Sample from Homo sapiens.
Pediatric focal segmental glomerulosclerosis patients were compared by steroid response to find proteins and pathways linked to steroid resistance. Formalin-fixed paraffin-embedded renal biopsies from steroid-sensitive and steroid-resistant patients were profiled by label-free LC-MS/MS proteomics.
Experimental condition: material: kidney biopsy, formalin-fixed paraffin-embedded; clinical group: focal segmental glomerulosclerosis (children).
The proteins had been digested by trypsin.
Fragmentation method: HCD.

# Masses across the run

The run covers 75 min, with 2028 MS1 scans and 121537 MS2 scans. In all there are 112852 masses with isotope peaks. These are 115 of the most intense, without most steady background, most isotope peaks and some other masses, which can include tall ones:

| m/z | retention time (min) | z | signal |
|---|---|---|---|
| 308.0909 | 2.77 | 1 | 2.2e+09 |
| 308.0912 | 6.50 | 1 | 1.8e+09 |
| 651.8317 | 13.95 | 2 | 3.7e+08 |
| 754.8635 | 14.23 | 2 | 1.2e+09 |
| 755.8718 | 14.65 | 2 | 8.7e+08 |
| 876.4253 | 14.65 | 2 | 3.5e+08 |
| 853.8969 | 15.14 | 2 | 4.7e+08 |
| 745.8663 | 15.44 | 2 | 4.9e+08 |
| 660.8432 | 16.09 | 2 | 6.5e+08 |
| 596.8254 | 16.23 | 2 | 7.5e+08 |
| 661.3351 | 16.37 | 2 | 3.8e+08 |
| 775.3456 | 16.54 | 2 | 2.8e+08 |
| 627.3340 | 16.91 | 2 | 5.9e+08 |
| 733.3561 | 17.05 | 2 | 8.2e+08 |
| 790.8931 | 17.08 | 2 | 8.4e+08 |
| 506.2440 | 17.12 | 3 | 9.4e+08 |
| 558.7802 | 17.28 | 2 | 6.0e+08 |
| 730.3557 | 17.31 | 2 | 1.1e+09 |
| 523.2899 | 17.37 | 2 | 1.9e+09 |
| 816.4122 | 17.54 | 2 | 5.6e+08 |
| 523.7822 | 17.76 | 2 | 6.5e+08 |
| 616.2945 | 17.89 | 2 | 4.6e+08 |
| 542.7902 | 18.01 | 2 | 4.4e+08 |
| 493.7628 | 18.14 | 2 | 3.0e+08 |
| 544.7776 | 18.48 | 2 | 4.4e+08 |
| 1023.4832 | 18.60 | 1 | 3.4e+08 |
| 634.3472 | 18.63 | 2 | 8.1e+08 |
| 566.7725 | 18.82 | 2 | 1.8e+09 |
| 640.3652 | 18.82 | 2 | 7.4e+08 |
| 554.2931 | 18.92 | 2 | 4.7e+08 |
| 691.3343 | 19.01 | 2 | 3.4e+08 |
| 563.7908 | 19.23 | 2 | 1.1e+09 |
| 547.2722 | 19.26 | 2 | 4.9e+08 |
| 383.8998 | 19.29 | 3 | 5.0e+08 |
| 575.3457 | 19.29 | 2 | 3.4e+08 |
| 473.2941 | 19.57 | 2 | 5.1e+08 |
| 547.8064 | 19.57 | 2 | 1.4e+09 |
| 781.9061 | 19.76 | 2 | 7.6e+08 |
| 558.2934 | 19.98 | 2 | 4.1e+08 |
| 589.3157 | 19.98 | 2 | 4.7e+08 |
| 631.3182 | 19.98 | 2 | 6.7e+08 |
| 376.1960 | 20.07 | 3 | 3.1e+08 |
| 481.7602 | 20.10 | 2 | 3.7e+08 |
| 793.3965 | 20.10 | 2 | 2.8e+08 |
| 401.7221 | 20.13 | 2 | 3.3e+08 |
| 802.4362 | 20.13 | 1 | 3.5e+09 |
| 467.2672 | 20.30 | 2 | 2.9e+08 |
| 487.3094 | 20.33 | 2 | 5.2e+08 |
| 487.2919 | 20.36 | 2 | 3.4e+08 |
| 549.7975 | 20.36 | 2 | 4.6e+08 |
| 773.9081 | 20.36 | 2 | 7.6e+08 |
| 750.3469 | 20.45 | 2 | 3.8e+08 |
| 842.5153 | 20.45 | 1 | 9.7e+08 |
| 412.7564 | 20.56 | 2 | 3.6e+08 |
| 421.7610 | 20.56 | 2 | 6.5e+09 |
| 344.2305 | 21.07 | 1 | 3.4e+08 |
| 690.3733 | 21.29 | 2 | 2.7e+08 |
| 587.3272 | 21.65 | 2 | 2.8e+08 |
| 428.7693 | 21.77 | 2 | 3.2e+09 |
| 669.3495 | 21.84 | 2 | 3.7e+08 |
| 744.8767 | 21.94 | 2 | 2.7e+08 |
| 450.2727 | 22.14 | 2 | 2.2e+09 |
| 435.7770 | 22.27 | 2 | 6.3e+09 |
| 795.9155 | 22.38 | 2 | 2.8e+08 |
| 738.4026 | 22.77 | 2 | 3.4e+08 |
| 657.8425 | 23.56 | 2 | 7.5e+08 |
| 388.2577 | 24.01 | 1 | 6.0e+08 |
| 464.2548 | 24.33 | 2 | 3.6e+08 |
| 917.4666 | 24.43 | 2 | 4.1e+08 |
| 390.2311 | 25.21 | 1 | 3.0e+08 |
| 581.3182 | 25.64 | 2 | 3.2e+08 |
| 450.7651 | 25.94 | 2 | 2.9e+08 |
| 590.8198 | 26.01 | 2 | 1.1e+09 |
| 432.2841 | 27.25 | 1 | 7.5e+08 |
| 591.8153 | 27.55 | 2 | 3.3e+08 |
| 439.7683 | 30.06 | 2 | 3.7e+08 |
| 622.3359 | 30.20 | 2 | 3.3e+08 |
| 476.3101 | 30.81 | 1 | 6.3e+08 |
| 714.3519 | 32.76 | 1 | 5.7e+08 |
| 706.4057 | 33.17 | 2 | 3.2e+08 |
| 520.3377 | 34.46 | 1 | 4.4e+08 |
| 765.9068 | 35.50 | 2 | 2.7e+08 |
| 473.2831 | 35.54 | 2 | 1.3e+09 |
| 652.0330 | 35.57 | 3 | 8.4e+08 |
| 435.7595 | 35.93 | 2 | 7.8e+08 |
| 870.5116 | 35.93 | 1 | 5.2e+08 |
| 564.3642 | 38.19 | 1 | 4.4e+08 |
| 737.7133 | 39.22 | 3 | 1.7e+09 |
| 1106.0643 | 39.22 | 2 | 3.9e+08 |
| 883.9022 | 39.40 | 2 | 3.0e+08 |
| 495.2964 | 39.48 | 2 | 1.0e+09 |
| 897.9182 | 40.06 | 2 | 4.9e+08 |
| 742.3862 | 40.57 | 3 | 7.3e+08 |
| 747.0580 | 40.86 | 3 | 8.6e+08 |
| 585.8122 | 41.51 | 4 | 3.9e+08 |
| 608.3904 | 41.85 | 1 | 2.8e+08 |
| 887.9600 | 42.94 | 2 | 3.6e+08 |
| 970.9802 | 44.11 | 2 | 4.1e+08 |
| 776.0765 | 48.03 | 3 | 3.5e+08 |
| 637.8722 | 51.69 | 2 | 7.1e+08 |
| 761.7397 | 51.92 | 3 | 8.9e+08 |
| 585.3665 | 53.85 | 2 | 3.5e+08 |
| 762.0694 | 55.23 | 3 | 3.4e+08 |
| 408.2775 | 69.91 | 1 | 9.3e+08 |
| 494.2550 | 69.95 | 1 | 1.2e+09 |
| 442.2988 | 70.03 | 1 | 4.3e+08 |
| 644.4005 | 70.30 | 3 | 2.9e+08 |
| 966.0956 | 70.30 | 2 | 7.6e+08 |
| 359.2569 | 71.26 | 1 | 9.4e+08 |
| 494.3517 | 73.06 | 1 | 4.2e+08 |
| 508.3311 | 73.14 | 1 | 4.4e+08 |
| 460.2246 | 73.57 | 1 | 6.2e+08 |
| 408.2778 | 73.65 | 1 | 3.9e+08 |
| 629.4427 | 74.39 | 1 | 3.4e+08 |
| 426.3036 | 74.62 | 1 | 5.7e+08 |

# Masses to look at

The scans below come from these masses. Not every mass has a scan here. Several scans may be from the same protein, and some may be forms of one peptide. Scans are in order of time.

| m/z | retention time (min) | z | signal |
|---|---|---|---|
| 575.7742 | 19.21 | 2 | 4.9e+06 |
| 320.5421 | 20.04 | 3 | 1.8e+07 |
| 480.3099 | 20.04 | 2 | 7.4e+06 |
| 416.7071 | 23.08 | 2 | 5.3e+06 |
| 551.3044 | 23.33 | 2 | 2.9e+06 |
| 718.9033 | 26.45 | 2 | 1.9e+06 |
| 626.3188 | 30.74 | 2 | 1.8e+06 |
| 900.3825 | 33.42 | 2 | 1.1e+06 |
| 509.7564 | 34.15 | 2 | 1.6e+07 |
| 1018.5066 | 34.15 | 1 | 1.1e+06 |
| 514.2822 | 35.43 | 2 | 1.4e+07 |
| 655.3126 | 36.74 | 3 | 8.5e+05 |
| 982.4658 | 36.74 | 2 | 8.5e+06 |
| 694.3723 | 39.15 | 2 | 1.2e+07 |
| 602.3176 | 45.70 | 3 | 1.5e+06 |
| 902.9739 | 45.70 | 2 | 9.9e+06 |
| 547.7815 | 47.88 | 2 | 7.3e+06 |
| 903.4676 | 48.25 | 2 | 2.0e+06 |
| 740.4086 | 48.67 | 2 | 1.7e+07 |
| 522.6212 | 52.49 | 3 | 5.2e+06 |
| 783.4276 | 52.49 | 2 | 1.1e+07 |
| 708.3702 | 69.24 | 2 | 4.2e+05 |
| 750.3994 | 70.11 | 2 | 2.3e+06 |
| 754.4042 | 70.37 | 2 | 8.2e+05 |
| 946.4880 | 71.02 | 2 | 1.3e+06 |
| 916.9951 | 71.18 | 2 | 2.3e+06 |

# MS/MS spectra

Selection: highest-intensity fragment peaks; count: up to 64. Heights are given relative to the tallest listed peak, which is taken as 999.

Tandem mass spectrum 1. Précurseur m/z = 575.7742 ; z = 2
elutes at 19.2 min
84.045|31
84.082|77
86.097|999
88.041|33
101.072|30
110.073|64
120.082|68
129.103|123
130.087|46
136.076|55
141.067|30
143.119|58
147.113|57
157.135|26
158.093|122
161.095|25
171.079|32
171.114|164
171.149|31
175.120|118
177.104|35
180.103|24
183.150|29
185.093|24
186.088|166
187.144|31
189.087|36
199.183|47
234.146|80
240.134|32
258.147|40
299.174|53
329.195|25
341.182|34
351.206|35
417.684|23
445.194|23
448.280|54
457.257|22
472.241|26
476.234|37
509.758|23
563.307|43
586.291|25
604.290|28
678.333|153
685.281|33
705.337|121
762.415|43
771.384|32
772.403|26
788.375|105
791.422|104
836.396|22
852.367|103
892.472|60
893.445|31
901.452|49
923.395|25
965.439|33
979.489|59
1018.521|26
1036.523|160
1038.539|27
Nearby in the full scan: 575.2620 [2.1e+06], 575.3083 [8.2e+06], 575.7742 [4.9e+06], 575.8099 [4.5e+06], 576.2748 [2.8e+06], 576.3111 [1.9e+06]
Peak labels: y1 +R at 175.120; y3 +WD at 476.234; y4 +Q at 604.290; y5 +T at 705.337; y6 +M(ox) at 852.367; y7 +I at 965.439; b2 +NA at 186.088; b3 +I at 299.174; y6-CH4SO at 788.375; y6-H2O^2 at 417.684; a2 at 158.093; imm Q-NH3 at 84.045; imm L/I at 86.097; imm D at 88.041; imm Q at 101.072
Proposed peptide: NAIM(ox)TQWDR (prob. 99%)

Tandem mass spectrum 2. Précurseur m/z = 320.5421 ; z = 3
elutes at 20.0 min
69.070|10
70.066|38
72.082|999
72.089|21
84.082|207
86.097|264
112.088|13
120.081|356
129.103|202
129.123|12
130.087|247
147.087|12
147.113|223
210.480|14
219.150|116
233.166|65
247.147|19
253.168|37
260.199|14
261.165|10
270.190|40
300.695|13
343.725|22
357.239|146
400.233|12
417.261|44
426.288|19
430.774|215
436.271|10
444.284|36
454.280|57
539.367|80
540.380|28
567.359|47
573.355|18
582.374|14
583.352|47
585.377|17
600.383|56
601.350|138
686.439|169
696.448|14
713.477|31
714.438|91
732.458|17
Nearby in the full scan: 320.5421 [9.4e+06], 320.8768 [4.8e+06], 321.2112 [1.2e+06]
Peak labels: y1 +K at 147.113; y2 +I at 260.199; y4 +PS at 444.284; y5 +R at 600.383; y5^2 at 300.695; y6 +I at 713.477; y6^2 at 357.239; y7^2 +F at 430.774; b2 +VF at 247.147; y1-H2O at 129.103; y1-NH3 at 130.087; y5-H2O at 582.374; y5-NH3 at 583.352; y6-NH3 at 696.448; a2 at 219.150; internal FIR at 417.261; internal IRPS at 454.280; imm P at 70.066; imm V at 72.082; imm K-NH3 at 84.082; imm L/I at 86.097; imm R-NH3 at 112.088; imm F at 120.081
Proposed peptide: VFIRPSIK (prob. 99%)

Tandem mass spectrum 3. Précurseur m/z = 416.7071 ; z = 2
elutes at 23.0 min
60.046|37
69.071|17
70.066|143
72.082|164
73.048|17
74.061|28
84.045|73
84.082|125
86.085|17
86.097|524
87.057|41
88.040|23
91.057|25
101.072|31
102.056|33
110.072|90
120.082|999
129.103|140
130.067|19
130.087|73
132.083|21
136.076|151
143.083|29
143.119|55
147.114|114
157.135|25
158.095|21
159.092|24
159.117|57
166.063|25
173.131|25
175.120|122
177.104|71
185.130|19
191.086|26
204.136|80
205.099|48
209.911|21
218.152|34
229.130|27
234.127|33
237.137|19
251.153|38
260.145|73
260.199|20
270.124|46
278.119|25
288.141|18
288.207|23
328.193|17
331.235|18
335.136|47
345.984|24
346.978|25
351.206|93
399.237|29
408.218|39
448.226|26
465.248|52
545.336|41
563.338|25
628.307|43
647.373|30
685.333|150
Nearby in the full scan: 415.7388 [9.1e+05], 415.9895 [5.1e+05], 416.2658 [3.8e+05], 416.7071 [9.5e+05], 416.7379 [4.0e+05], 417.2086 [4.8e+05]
Peak labels: y1 +K at 147.114; y2 +G at 204.136; y3 +F at 351.206; y4 +N at 465.248; y5 +Y at 628.307; y6 +G at 685.333; b2 +FG at 205.099; y1-H2O at 129.103; y1-NH3 at 130.087; y4-NH3 at 448.226; a2 at 177.104; internal GYN at 335.136; imm K-NH3 at 84.082; imm N at 87.057; imm F at 120.082; imm Y at 136.076
Proposed peptide: FGYNFGK (prob. 99%)

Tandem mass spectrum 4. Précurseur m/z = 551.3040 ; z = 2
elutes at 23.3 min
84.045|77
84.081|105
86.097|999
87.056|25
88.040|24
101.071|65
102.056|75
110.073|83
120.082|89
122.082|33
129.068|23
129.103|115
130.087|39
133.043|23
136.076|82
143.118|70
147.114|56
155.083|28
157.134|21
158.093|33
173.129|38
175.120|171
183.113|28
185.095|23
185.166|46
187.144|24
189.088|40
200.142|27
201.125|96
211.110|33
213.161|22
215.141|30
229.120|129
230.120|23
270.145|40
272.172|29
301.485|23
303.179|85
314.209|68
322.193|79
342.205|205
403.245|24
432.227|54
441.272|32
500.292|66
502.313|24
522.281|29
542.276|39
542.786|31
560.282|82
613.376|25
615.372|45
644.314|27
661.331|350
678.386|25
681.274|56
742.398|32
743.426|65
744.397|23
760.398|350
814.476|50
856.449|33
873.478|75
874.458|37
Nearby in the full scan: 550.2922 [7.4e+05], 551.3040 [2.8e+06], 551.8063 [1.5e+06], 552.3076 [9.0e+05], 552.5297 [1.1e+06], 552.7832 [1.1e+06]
Peak labels: y1 +R at 175.120; y2 +Q at 303.179; y3 +E at 432.227; y4 +Q at 560.282; y5 +T at 661.331; y6 +V at 760.398; y7 +I at 873.478; b2 +(fo)-TV at 229.120; b3 +I at 342.205; b4 +V at 441.272; y1-NH3 at 158.093; y4-H2O at 542.276; b2-H2O at 211.110; a1 at 102.056; a2 at 201.125; a3 at 314.209; parent-NH3^2 at 542.786; internal VI-CO at 185.166; internal VI at 213.161; imm E-H2O at 84.045; imm L/I at 86.097; imm Q at 101.071
Proposed peptide: (fo)-TVIVTQEQR (prob. 80%)

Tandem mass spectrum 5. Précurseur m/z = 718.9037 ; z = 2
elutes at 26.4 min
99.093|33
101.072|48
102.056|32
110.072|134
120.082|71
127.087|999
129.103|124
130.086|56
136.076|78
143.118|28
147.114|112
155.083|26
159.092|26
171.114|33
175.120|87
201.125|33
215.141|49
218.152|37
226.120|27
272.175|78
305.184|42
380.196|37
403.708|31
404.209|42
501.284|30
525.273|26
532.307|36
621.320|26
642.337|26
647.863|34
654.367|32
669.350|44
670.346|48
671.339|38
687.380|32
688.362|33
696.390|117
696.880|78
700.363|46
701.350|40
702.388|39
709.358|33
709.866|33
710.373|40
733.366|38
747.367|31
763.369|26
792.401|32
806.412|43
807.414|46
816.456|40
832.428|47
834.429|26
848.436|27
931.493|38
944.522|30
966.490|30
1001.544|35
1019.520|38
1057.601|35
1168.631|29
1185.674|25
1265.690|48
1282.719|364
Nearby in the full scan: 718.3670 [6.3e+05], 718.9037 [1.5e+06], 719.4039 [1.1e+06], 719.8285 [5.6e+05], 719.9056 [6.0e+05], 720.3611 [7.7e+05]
Peak labels: y1 +K at 147.114; y2 +A at 218.152; y3 +S at 305.184; y5 +NL at 532.307; y8 +NGL at 816.456; y9 +Q at 944.522; y10 +L at 1057.601; y11 +Q at 1185.674; y12 +P at 1282.719; b1 +(cam)-P at 155.083; b3 +PQ at 380.196; b7 at 792.401; b9 +LN at 1019.520; y1-H2O at 129.103; y1-NH3 at 130.086; y2-NH3 at 201.125; y11-NH3 at 1168.631; y12-NH3 at 1265.690; a1 at 127.087; parent-NH3^2 at 710.373; internal GL-CO at 143.118; internal GL at 171.114; internal PQ at 226.120; imm Q at 101.072
Proposed peptide: (cam)-PPQLQNGLNLSAK (prob. 90%)

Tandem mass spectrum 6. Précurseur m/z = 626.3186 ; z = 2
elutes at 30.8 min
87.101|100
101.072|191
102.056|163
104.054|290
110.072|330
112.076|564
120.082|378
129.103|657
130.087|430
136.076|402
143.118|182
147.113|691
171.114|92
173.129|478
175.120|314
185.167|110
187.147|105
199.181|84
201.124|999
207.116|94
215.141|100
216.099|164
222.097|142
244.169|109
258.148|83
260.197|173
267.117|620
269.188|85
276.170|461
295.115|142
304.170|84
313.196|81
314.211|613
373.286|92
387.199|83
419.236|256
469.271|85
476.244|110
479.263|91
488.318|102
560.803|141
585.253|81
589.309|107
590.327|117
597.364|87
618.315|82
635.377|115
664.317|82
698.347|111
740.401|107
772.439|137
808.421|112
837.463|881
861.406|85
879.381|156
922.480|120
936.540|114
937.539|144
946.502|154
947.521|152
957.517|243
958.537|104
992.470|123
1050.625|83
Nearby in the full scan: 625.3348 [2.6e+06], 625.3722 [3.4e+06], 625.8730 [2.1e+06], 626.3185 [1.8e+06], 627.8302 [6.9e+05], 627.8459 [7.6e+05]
Peak labels: y1 +K at 147.113; y2 +L at 260.197; y3 +L at 373.286; y5 +FD at 635.377; y6 +H at 772.439; y8 +AN at 957.517; y8^2 at 479.263; y9^2 +Y at 560.803; b2 +MY at 295.115; y1-H2O at 129.103; y1-NH3 at 130.087; a2 at 267.117; imm M at 104.054; imm H at 110.072; imm F at 120.082; imm Y at 136.076
Proposed peptide: MYANHFDLLK (prob. 99%)

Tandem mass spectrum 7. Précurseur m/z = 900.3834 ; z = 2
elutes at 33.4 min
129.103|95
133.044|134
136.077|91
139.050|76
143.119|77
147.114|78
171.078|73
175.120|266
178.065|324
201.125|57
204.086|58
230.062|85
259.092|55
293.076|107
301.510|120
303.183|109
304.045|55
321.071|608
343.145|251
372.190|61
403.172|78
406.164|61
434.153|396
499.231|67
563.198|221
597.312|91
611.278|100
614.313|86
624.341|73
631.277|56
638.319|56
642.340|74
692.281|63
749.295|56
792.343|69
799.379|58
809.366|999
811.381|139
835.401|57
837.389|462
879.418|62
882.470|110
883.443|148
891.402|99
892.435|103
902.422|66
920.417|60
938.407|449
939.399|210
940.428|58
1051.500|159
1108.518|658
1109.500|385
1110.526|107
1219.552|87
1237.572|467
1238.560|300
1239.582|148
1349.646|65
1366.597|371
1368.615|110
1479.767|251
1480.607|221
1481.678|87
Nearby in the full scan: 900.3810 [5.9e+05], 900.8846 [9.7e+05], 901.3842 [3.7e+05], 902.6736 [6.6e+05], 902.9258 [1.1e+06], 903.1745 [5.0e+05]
Peak labels: y1 +R at 175.120; y6 at 809.366; y7 +E at 938.407; y8 +L at 1051.500; y9 +G at 1108.518; y10 +E at 1237.572; y11 +E at 1366.597; b2 +C(cam)C(cam) at 321.071; b3 +L at 434.153; b4 +E at 563.198; y6-NH3 at 792.343; y10-H2O at 1219.552; a1 at 133.044; a2 at 293.076; a3 at 406.164; internal EE at 259.092
Proposed peptide: C(cam)C(cam)LEEGLEPTC(cam)FER (prob. 99%)

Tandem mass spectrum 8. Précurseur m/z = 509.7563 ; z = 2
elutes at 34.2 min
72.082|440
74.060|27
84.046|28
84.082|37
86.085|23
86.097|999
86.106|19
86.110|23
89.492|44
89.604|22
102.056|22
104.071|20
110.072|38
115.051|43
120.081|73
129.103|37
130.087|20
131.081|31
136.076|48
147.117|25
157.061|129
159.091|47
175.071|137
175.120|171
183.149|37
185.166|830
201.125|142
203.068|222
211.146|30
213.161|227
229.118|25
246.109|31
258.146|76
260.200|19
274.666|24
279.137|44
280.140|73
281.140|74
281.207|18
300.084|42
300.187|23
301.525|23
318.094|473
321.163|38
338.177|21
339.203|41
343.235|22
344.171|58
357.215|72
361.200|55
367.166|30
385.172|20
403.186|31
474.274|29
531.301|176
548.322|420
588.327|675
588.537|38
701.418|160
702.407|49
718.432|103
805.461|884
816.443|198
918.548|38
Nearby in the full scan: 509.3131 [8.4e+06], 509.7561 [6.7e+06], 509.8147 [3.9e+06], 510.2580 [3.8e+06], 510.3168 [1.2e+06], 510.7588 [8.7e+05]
Peak labels: y1 +R at 175.120; y2 +W at 361.200; y4 +GL at 531.301; y5 +G at 588.327; y6 +L at 701.418; y7 +D at 816.443; b2 +SD at 203.068; b3 +D at 318.094; y2-NH3 at 344.171; b3-H2O at 300.084; a2 at 175.071; internal GG at 115.051; internal DL-CO at 201.125; internal DL at 229.118; imm L/I at 86.097; imm W at 159.091
Proposed peptide: SDDLGGLWR (prob. 99%)

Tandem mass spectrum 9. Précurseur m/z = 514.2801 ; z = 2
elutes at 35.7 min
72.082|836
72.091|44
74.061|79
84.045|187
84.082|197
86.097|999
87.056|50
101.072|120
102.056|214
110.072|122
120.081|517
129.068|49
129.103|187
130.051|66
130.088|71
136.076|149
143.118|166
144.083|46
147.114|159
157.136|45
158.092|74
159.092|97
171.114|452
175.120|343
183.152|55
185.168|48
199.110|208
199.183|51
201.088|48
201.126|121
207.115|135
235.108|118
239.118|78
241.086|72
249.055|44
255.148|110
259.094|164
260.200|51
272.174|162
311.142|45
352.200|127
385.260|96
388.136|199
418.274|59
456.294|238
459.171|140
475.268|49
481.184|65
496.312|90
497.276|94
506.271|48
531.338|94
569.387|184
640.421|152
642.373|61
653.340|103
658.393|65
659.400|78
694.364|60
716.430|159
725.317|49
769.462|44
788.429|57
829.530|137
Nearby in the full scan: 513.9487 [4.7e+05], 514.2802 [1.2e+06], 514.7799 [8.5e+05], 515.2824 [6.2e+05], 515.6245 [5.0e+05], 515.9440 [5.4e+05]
Peak labels: y1 +R at 175.120; y2 +P at 272.174; y3 +L at 385.260; y4 +A at 456.294; y5 +L at 569.387; y6 +A at 640.421; y7 +E at 769.462; b1 +(fo)-T at 130.051; b2 +E at 259.094; b3 +E at 388.136; b4 +A at 459.171; y1-NH3 at 158.092; y2-NH3 at 255.148; b2-H2O at 241.086; a1 at 102.056; imm T at 74.061; imm E-H2O at 84.045; imm L/I at 86.097
Proposed peptide: (fo)-TEEALALPR (prob. 90%)

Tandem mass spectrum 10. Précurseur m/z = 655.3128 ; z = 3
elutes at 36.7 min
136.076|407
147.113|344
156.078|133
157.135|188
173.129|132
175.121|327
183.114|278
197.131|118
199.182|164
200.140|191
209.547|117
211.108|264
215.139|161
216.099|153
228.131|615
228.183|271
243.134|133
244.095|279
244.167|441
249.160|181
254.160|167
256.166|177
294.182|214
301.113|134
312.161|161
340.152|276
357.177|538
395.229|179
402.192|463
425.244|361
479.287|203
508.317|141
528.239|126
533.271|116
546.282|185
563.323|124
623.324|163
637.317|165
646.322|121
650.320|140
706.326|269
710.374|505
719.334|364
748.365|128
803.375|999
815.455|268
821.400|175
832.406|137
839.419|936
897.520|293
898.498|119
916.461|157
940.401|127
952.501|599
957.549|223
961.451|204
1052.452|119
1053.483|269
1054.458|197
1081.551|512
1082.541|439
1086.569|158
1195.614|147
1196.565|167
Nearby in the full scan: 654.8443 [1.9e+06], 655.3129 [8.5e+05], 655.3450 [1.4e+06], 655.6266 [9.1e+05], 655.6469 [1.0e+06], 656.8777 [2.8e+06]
Peak labels: y1 +R at 175.121; y4 +EIE at 546.282; y5 +C(cam) at 706.326; y6 +P at 803.375; y6^2 at 402.192; y7 +L at 916.461; b6 at 748.365; a2 at 249.160; imm Y at 136.076
Proposed peptide: YLEDQVNADLPC(cam)EIER (prob. 90%)
Probably co-isolated: LNELESDLTFK (2+), giving y1 at 147.113; y2 at 294.182; b3 at 357.177; y3 at 395.229; y4 at 508.317; y6 at 710.374; y7 at 839.419; y8 at 952.501; y9 at 1081.551

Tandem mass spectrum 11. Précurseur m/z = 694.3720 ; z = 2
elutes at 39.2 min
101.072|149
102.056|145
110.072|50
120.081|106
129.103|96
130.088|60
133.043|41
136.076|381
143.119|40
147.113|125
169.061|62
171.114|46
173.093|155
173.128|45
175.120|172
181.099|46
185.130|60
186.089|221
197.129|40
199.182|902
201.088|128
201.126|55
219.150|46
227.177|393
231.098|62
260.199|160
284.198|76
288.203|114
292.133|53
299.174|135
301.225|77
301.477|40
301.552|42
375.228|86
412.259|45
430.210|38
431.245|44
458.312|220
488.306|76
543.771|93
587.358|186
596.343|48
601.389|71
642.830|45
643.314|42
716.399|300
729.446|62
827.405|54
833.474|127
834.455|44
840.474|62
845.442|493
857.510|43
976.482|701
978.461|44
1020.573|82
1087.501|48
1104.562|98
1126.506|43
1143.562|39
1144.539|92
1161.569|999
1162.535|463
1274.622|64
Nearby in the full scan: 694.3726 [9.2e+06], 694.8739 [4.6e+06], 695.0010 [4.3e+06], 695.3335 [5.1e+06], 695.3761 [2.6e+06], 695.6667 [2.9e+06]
Peak labels: y1 +R at 175.120; y2 +L at 288.203; y4 +GI at 458.312; y5 +E at 587.358; y6 +E at 716.399; y7 +E at 845.442; y8 +M at 976.482; y10 +GQ at 1161.569; b2 +LL at 227.177; b3 +G at 284.198; b4 +Q at 412.259; y9-H2O^2 at 543.771; y10-H2O at 1143.562; y10-NH3 at 1144.539; a2 at 199.182; internal LG-CO at 143.119; internal LG at 171.114; internal GQ at 186.089; internal LGQ at 299.174; imm Q at 101.072; imm E at 102.056
Proposed peptide: LLGQMEEEGILR (prob. 99%)

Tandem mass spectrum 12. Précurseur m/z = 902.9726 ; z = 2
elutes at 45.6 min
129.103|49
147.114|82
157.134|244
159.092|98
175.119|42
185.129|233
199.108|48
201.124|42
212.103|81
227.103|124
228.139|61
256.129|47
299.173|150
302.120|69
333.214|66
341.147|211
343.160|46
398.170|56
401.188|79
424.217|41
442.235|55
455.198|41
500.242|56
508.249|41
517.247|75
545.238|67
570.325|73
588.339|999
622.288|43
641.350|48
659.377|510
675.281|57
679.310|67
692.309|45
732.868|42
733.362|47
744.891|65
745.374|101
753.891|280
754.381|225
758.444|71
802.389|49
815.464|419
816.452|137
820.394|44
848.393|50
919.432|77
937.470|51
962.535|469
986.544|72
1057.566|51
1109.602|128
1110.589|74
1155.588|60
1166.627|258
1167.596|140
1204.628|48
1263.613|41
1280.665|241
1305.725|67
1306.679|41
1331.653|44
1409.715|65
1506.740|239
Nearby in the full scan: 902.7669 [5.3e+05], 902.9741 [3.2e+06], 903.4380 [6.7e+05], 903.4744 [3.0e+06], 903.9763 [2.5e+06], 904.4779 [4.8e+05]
Peak labels: y1 +K at 147.114; y3 +SV at 333.214; y6 +PGT at 588.339; y7 +A at 659.377; y8 +V at 758.444; y9 +G at 815.464; y10 +F at 962.535; y11 +F at 1109.602; y12 +G at 1166.627; y13 +N at 1280.665; y14 +E at 1409.715; y15^2 +P at 753.891; b2 +AI at 185.129; b3 +N at 299.173; y1-H2O at 129.103; y6-H2O at 570.325; y15-H2O^2 at 744.891; y15-NH3^2 at 745.374; y16-NH3^2 at 802.389; b5-NH3 at 508.249; b6-NH3 at 622.288; b7-NH3 at 679.310; a2 at 157.134; internal PE-CO at 199.108; internal NP at 212.103; internal PE at 227.103; internal PGT at 256.129; internal NPE at 341.147; internal PGTS at 343.160; internal PENG at 398.170; internal PGTSV at 442.235; internal PENGF at 545.238; internal PENGFF at 692.309
Proposed peptide: AINPENGFFGVAPGTSVK (prob. 99%)

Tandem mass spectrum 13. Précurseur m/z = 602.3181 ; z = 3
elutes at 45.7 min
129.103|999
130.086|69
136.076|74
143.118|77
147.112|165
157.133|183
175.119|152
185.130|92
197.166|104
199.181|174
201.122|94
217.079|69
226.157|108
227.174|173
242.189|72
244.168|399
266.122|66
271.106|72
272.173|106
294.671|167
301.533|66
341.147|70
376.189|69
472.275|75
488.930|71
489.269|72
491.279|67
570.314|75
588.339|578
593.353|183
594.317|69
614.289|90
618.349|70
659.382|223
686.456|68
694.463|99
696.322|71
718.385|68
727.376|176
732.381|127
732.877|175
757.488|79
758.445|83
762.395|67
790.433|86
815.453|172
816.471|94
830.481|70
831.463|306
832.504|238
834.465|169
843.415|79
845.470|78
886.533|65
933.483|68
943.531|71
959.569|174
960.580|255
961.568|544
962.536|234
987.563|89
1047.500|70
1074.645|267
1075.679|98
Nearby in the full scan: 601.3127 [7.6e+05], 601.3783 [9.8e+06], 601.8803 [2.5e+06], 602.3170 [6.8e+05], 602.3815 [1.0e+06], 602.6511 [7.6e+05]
The same neutral mass as scan 12, at another charge and at about the same time. The peaks in common include that scan's b2, y1, y6, y7, y8, y9 and y10.
Peak labels: y1 +K at 147.112; y5 at 491.279; y6 +P at 588.339; y6^2 at 294.671; y7 +A at 659.382; y8 +V at 758.445; y9 +G at 815.453; y10 +F at 962.536; b2 +AI at 185.130; b7 at 696.322; b8 +F at 843.415; b10 +FG at 1047.500; y1-H2O at 129.103; y1-NH3 at 130.086; y6-H2O at 570.314; a2 at 157.133; internal NPE at 341.147
Proposed peptide: AINPENGFFGVAPGTSVK (prob. 99%)

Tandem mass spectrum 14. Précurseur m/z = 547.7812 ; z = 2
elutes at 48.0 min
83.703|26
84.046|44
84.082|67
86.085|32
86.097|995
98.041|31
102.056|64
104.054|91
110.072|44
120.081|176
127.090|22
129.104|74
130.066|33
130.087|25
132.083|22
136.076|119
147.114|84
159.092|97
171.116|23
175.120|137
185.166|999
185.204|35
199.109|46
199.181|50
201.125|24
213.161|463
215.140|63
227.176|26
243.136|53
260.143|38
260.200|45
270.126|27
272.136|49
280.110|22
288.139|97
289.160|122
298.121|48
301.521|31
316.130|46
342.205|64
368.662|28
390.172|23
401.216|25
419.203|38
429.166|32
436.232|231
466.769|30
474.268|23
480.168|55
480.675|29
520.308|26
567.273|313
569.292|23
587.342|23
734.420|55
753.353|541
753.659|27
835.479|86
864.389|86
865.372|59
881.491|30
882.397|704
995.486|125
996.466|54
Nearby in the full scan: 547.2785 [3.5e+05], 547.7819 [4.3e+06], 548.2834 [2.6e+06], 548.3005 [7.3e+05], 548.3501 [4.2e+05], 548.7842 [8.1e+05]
Peak labels: y1 +R at 175.120; y2 +N at 289.160; y3 +F at 436.232; y4 +M at 567.273; y5 +W at 753.353; y6 +E at 882.397; y7 +L at 995.486; b2 +VL at 213.161; b3 +E at 342.205; y2-NH3 at 272.136; y3-NH3 at 419.203; y6-H2O at 864.389; y6-NH3 at 865.372; a2 at 185.166; internal LE-CO at 215.140; internal LE at 243.136; internal EW-H2O at 298.121; internal EW at 316.130; imm E-H2O at 84.046; imm L/I at 86.097; imm E at 102.056; imm M at 104.054; imm F at 120.081; imm W at 159.092
Proposed peptide: VLEWMFNR (prob. 99%)

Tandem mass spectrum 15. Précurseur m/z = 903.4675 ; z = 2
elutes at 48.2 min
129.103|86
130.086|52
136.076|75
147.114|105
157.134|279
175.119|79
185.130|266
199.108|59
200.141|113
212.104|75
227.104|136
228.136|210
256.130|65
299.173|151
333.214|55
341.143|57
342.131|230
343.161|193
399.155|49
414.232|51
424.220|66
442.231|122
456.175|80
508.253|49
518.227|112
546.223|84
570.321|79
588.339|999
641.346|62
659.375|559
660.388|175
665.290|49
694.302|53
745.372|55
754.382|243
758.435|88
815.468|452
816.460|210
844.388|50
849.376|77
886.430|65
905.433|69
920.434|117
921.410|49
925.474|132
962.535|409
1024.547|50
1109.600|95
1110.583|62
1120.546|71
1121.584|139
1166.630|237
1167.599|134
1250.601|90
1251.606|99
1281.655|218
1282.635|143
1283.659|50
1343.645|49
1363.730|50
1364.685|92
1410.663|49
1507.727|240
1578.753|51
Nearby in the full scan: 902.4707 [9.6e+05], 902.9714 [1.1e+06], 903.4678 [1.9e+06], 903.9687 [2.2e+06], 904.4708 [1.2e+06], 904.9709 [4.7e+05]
Compared with scan 13, the neutral mass is about 0.99 Da heavier. Recurring here: scan 13's b2, y1, y6, y7, y8, y9 and y10. Moved by the same mass: that scan's b8 to 844.388.
Peak labels: y1 +K at 147.114; y3 +SV at 333.214; y6 +PGT at 588.339; y7 +A at 659.375; y8 +V at 758.435; y9 +G at 815.468; y10 +F at 962.535; y11 +F at 1109.600; y12 +G at 1166.630; y13 +N(deam) at 1281.655; y15^2 +PE at 754.382; b2 +AI at 185.130; b3 +N at 299.173; b8 at 844.388; y1-H2O at 129.103; y1-NH3 at 130.086; y6-H2O at 570.321; y15-H2O^2 at 745.372; a2 at 157.134; internal PE-CO at 199.108; internal IN-CO at 200.141; internal NP at 212.104; internal PE at 227.104; internal IN at 228.136; internal PGT at 256.130; internal PEN(deam) at 342.131; internal PGTS at 343.161; internal PEN(deam)G at 399.155; internal PGTSV at 442.231; internal NPEN(deam) at 456.175; internal PEN(deam)GF at 546.223
Proposed peptide: AINPEN(deam)GFFGVAPGTSVK (prob. 98%)

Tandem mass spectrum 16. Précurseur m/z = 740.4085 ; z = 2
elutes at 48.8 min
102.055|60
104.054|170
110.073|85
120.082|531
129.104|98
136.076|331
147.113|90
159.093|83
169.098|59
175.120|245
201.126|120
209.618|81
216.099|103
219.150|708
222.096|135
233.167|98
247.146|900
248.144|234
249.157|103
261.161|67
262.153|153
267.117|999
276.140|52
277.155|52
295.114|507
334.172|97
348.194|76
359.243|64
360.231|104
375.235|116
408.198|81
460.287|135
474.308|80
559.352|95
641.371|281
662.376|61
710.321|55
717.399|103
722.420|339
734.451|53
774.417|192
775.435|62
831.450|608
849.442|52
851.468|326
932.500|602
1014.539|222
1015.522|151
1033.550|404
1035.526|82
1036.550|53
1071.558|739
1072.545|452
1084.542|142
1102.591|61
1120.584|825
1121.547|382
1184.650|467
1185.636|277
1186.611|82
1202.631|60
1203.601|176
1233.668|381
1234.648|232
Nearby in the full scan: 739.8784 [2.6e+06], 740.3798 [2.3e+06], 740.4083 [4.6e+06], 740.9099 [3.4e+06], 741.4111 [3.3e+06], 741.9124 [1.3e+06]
Peak labels: y1 +R at 175.120; y2 +S at 262.153; y3 +I at 375.235; y4 +V at 474.308; y6 +GW at 717.399; y8 +GG at 831.450; y9 +T at 932.500; y10 +T at 1033.550; y11 +S at 1120.584; y12 +L at 1233.668; b2 +VF at 247.146; b3 +L at 360.231; a2 at 219.150; internal LS at 201.126; internal TGG at 216.099; internal FL-CO at 233.167; internal FL at 261.161; internal FLS at 348.194; imm F at 120.082; imm W at 159.093
Proposed peptide: VFLSTTGGGWVISR (prob. 99%)
Probably co-isolated: MYLGYEYVTAIR (2+), giving b2 at 295.114; y3 at 359.243; b3 at 408.198; y6 at 722.420; y7 at 851.468; y8 at 1014.539; y9 at 1071.558

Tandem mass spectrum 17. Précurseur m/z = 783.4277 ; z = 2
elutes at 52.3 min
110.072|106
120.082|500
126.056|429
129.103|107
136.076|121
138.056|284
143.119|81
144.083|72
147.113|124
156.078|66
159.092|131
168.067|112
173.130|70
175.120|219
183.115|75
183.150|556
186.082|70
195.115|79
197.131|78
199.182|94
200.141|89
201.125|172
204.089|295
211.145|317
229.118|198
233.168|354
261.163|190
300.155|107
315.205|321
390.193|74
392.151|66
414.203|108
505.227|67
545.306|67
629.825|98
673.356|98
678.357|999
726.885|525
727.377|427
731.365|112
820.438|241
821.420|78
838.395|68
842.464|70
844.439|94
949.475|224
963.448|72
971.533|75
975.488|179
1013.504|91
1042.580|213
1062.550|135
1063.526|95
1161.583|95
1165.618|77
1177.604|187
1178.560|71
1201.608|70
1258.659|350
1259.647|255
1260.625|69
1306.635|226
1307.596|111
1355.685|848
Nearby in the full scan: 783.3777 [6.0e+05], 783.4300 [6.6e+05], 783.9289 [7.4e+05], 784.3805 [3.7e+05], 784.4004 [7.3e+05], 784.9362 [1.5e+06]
Peak labels: y1 +R at 175.120; y6 at 731.365; y7 +I at 844.439; y8 +M at 975.488; y10 +SV at 1161.583; y11 +P at 1258.659; y11^2 at 629.825; y12 +P at 1355.685; y12^2 at 678.357; y13^2 +P at 726.885; b2 +LP at 211.145; a2 at 183.150
Proposed peptide: LPPPSVMIEEINAR (prob. 99%)

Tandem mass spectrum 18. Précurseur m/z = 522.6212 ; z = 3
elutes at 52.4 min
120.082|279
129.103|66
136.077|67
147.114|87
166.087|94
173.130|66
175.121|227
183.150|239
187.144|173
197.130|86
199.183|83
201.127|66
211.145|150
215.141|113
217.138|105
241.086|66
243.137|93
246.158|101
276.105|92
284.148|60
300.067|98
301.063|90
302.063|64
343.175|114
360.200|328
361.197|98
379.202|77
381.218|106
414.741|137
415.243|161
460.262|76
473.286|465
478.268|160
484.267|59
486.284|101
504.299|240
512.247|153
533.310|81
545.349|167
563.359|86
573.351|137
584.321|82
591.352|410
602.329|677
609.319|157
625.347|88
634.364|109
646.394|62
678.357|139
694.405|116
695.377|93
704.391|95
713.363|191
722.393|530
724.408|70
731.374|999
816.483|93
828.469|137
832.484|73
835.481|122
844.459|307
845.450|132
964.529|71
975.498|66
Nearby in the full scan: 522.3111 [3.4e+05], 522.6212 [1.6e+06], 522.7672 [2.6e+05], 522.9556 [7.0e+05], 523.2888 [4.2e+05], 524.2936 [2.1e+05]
Same neutral mass as scan 17, at another charge and at about the same time. Shared peaks include that scan's b2, y1, y6, y8 and y12^2.
Peak labels: y1 +R at 175.121; y2 +A at 246.158; y3 +N at 360.200; y4 +I at 473.286; y5 +E at 602.329; y6 +E at 731.374; y7 +I at 844.459; y8 +M at 975.498; y12^2 at 678.357; b2 +LP at 211.145; b6 at 591.352; b7 +M at 722.393; b8 +I at 835.481; b9 +E at 964.529; y3-NH3 at 343.175; y5-H2O at 584.321; y6-H2O at 713.363; b6-H2O at 573.351; b7-H2O at 704.391; a2 at 183.150; a6 at 563.359; internal IE-CO at 215.141; internal IE at 243.137; internal PPPS at 379.202; internal PPSV at 381.218; internal PPPSV at 478.268
Proposed peptide: LPPPSVMIEEINAR (prob. 99%)

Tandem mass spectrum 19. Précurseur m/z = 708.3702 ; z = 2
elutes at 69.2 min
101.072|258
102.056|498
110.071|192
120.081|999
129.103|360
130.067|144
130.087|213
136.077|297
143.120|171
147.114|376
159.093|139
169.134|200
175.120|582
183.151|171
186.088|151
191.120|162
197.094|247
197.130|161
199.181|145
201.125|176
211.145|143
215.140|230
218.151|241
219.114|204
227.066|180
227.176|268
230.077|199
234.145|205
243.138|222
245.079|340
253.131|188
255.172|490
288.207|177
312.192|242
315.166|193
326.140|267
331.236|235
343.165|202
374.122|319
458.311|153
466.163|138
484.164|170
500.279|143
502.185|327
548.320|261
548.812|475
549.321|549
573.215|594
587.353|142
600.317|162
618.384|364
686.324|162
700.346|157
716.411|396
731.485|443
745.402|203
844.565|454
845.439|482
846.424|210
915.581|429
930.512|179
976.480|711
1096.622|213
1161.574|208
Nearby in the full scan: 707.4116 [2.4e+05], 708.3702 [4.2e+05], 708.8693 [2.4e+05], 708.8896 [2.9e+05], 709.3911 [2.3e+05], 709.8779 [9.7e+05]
Compared with scan 11, this peptide measures about 28.00 Da heavier. Shared peaks include scan 11's y1, y2, y4, y5, y7, y8 and y10. Shifted by that mass: that scan's b2 to 255.172, b3 to 312.192.
Peak labels: y1 +R at 175.120; y2 +L at 288.207; y4 +GI at 458.311; y5 +E at 587.353; y7 +EE at 845.439; y8 +M at 976.480; y10 +GQ at 1161.574; b2 +(fo)-LL at 255.172; b3 +G at 312.192; b6 +QME at 700.346; a2 at 227.176; imm Q at 101.072; imm E at 102.056
Proposed peptide: (fo)-LLGQMEEEGILR (prob. 75%)

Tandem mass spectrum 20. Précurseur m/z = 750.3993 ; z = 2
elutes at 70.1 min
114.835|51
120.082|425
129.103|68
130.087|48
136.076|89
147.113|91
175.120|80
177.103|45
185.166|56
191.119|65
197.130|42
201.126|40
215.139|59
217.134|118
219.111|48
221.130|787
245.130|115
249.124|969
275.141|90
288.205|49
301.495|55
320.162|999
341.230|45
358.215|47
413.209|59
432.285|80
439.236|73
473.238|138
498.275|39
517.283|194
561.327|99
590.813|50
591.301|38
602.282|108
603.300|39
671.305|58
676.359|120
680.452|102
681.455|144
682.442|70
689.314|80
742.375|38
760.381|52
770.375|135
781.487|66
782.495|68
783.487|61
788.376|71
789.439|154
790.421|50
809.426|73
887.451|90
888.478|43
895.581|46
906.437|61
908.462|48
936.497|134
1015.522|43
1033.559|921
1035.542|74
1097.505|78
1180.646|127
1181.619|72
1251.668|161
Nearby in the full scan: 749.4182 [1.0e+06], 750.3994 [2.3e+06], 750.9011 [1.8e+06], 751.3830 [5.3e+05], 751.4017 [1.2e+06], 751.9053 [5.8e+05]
Peak labels: y1 +K at 147.113; y4 +SVV at 432.285; y5 +E at 561.327; y6 +D at 676.359; y7 +L at 789.439; y8 +F at 936.497; y9 +P at 1033.559; y9^2 at 517.283; y10^2 +F at 590.813; y11 +A at 1251.668; b2 +TF at 249.124; b3 +A at 320.162; y1-H2O at 129.103; y1-NH3 at 130.087; a2 at 221.130; internal FP-CO at 217.134; internal FP at 245.130; internal PFL at 358.215; internal PFLD at 473.238; internal PFLDE at 602.282; internal PFLDES at 689.314; imm F at 120.082
Proposed peptide: TFAFPFLDESVVK (prob. 99%)

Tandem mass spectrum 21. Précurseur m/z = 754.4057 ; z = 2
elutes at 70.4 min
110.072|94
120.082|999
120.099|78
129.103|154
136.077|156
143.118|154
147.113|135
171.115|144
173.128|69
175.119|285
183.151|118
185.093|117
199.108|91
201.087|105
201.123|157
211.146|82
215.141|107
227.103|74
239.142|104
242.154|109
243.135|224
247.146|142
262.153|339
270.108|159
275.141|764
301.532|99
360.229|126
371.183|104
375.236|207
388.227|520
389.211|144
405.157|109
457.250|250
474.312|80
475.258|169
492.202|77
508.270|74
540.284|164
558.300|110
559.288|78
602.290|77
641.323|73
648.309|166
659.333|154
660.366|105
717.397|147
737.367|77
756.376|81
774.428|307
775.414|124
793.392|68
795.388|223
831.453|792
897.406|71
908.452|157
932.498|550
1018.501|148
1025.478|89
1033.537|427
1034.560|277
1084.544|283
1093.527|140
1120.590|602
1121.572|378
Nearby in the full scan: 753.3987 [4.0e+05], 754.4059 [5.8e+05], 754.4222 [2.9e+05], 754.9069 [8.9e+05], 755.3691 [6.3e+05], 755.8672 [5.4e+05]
Relative to scan 16, the neutral mass is about 27.99 Da heavier. Recurring here: scan 16's y2, y3, y4, y6, y8, y9, y10 and y11. Shifted by that mass: scan 16's b2 to 275.141, b3 to 388.227.
Peak labels: y1 +R at 175.119; y2 +S at 262.153; y3 +I at 375.236; y4 +V at 474.312; y6 +GW at 717.397; y7 +G at 774.428; y8 +G at 831.453; y9 +T at 932.498; y10 +T at 1033.537; y11 +S at 1120.590; b2 +(fo)-VF at 275.141; b3 +L at 388.227; b4 +S at 475.258; y10-H2O^2 at 508.270; b4-H2O at 457.250; b5-H2O at 558.300; b6-H2O at 659.333; a2 at 247.146; a3 at 360.229; internal LS-CO at 173.128; internal LS at 201.123; imm F at 120.082
Proposed peptide: (fo)-VFLSTTGGGWVISR (prob. 90%)

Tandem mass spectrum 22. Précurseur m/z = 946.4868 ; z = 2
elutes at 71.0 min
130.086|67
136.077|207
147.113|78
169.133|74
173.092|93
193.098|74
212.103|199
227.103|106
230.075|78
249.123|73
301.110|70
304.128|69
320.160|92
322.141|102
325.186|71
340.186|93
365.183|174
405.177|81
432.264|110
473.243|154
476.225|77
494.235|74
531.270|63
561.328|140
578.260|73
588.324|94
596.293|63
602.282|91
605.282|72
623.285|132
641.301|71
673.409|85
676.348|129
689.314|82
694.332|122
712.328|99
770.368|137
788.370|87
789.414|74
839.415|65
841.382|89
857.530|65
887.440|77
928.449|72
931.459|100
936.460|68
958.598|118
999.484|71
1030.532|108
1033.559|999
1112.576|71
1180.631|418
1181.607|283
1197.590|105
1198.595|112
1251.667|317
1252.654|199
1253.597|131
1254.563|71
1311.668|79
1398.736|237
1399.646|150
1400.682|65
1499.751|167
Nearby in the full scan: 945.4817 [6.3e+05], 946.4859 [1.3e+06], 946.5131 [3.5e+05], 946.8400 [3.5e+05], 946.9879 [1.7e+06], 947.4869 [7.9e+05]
Relative to scan 20, this peptide measures about 392.17 Da heavier. The peaks in common include that scan's y1, y5, y6, y9 and y11. Moved by the same mass: scan 20's b2 to 641.301 (b6 here), b3 to 712.328 (b7 here).
Peak labels: y1 +K at 147.113; y5 at 561.328; y6 +D at 676.348; y9 +PFL at 1033.559; y10 +F at 1180.631; y11 +A at 1251.667; y12 +F at 1398.736; y13 +T at 1499.751; b2 +AT at 173.092; b6 at 641.301; b7 +A at 712.328; y1-NH3 at 130.086; b3-H2O at 212.103; b6-H2O at 623.285; b7-H2O at 694.332; b8-H2O at 841.382; b11-H2O at 1198.595; internal TF at 249.123; internal TGY-H2O at 304.128; internal TFA at 320.160; internal TGY at 322.141; internal PFLD at 473.243; internal PFLDE at 602.282; internal PFLDES at 689.314; imm Y at 136.077
Proposed peptide: ATGYTFAFPFLDESVVK (prob. 99%)

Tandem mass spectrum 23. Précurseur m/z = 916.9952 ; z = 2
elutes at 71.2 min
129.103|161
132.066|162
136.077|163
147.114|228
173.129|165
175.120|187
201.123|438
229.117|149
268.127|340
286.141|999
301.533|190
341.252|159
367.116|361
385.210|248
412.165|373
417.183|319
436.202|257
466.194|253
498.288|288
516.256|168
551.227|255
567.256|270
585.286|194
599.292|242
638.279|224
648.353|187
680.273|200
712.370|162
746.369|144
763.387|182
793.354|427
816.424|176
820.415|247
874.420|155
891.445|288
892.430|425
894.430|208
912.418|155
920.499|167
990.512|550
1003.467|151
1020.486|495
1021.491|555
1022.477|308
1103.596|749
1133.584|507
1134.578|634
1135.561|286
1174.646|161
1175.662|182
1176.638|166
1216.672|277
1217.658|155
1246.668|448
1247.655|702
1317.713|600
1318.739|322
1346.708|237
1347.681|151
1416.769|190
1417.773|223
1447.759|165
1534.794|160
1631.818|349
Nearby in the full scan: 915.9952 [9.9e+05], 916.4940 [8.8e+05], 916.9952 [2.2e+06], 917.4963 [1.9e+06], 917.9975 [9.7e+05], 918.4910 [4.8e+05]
Peak labels: y1 +K at 147.114; y6 at 648.353; y7 +D at 763.387; y8 +Q at 891.445; y9 +V at 990.512; y10 +L at 1103.596; y11 +I at 1216.672; y12 +T at 1317.713; y13 +V at 1416.769; b2 +DL at 229.117; b3 +G at 286.141; b4 +M at 417.183; b5 +V at 516.256; y1-H2O at 129.103; y7-NH3 at 746.369; y8-NH3 at 874.420; b3-H2O at 268.127; b6-H2O at 599.292; b7-H2O at 712.370; a2 at 201.123; y13 isotope at 1417.773
Proposed peptide: DLGMVTILVQDTDTALK (prob. 99%)

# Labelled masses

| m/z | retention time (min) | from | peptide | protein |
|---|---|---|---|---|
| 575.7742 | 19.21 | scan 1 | NAIM(ox)TQWDR | FMO1 |
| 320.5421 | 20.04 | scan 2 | VFIRPSIK | FMO1 |
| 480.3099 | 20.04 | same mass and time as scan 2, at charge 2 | VFIRPSIK | FMO1 |
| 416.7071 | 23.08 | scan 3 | FGYNFGK | PCK1 |
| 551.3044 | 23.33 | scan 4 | (fo)-TVIVTQEQR (uncertain) | PCK1, if the peptide is right |
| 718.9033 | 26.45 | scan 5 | (cam)-PPQLQNGLNLSAK | PCK1 |
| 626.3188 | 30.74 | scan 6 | MYANHFDLLK | FMO1 |
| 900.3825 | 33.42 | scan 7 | C(cam)C(cam)LEEGLEPTC(cam)FER | FMO1 (or a close relative) |
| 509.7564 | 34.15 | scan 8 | SDDLGGLWR | FMO1 |
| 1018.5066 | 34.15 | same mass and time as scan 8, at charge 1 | SDDLGGLWR | FMO1 |
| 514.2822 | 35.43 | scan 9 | (fo)-TEEALALPR | EPHX2 |
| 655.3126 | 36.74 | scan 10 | YLEDQVNADLPC(cam)EIER | PCK1 |
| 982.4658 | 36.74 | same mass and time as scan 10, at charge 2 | YLEDQVNADLPC(cam)EIER | PCK1 |
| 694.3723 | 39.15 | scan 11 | LLGQMEEEGILR | PCK1 |
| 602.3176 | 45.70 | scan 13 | AINPENGFFGVAPGTSVK | PCK1 |
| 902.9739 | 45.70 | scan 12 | AINPENGFFGVAPGTSVK | PCK1 |
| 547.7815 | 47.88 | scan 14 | VLEWMFNR | PCK1 |
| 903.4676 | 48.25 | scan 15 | AINPEN(deam)GFFGVAPGTSVK | PCK1 |
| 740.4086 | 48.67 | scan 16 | VFLSTTGGGWVISR | FMO1 |
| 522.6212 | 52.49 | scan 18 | LPPPSVMIEEINAR | FMO1 |
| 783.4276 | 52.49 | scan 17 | LPPPSVMIEEINAR | FMO1 |
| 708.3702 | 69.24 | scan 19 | (fo)-LLGQMEEEGILR (uncertain) | PCK1, if the peptide is right |
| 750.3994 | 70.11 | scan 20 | TFAFPFLDESVVK | FMO1 |
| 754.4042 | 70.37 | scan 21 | (fo)-VFLSTTGGGWVISR | FMO1 |
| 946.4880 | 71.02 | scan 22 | ATGYTFAFPFLDESVVK | FMO1 |
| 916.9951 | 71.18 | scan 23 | DLGMVTILVQDTDTALK | EPHX2 |

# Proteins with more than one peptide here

- Scans 1, 2, 6, 7, 8, 16, 17, 18, 20, 21 and 22: 9 peptides of Flavin-containing monooxygenase 1 (FMO1, Q01740). These scans cover residues 20-42, 93-102, 210-223, 297-304, 328-344, 399-412 and 486-494 of its 532 residues. 1 of the peptides could also come from a close relative.
- Scans 3, 5, 10, 11, 12, 13, 14 and 15: 6 peptides of Phosphoenolpyruvate carboxykinase, cytosolic [GTP] (PCK1, P35558). These scans cover residues 2-14, 56-67, 325-342, 486-492, 536-543 and 595-610 of its 622 residues. Scans 4 and 19 may belong here too.
- Scans 9 and 23: 2 peptides of Bifunctional epoxide hydrolase 2 (EPHX2, P34913). These scans cover residues 26-34 and 195-211 of its 555 residues.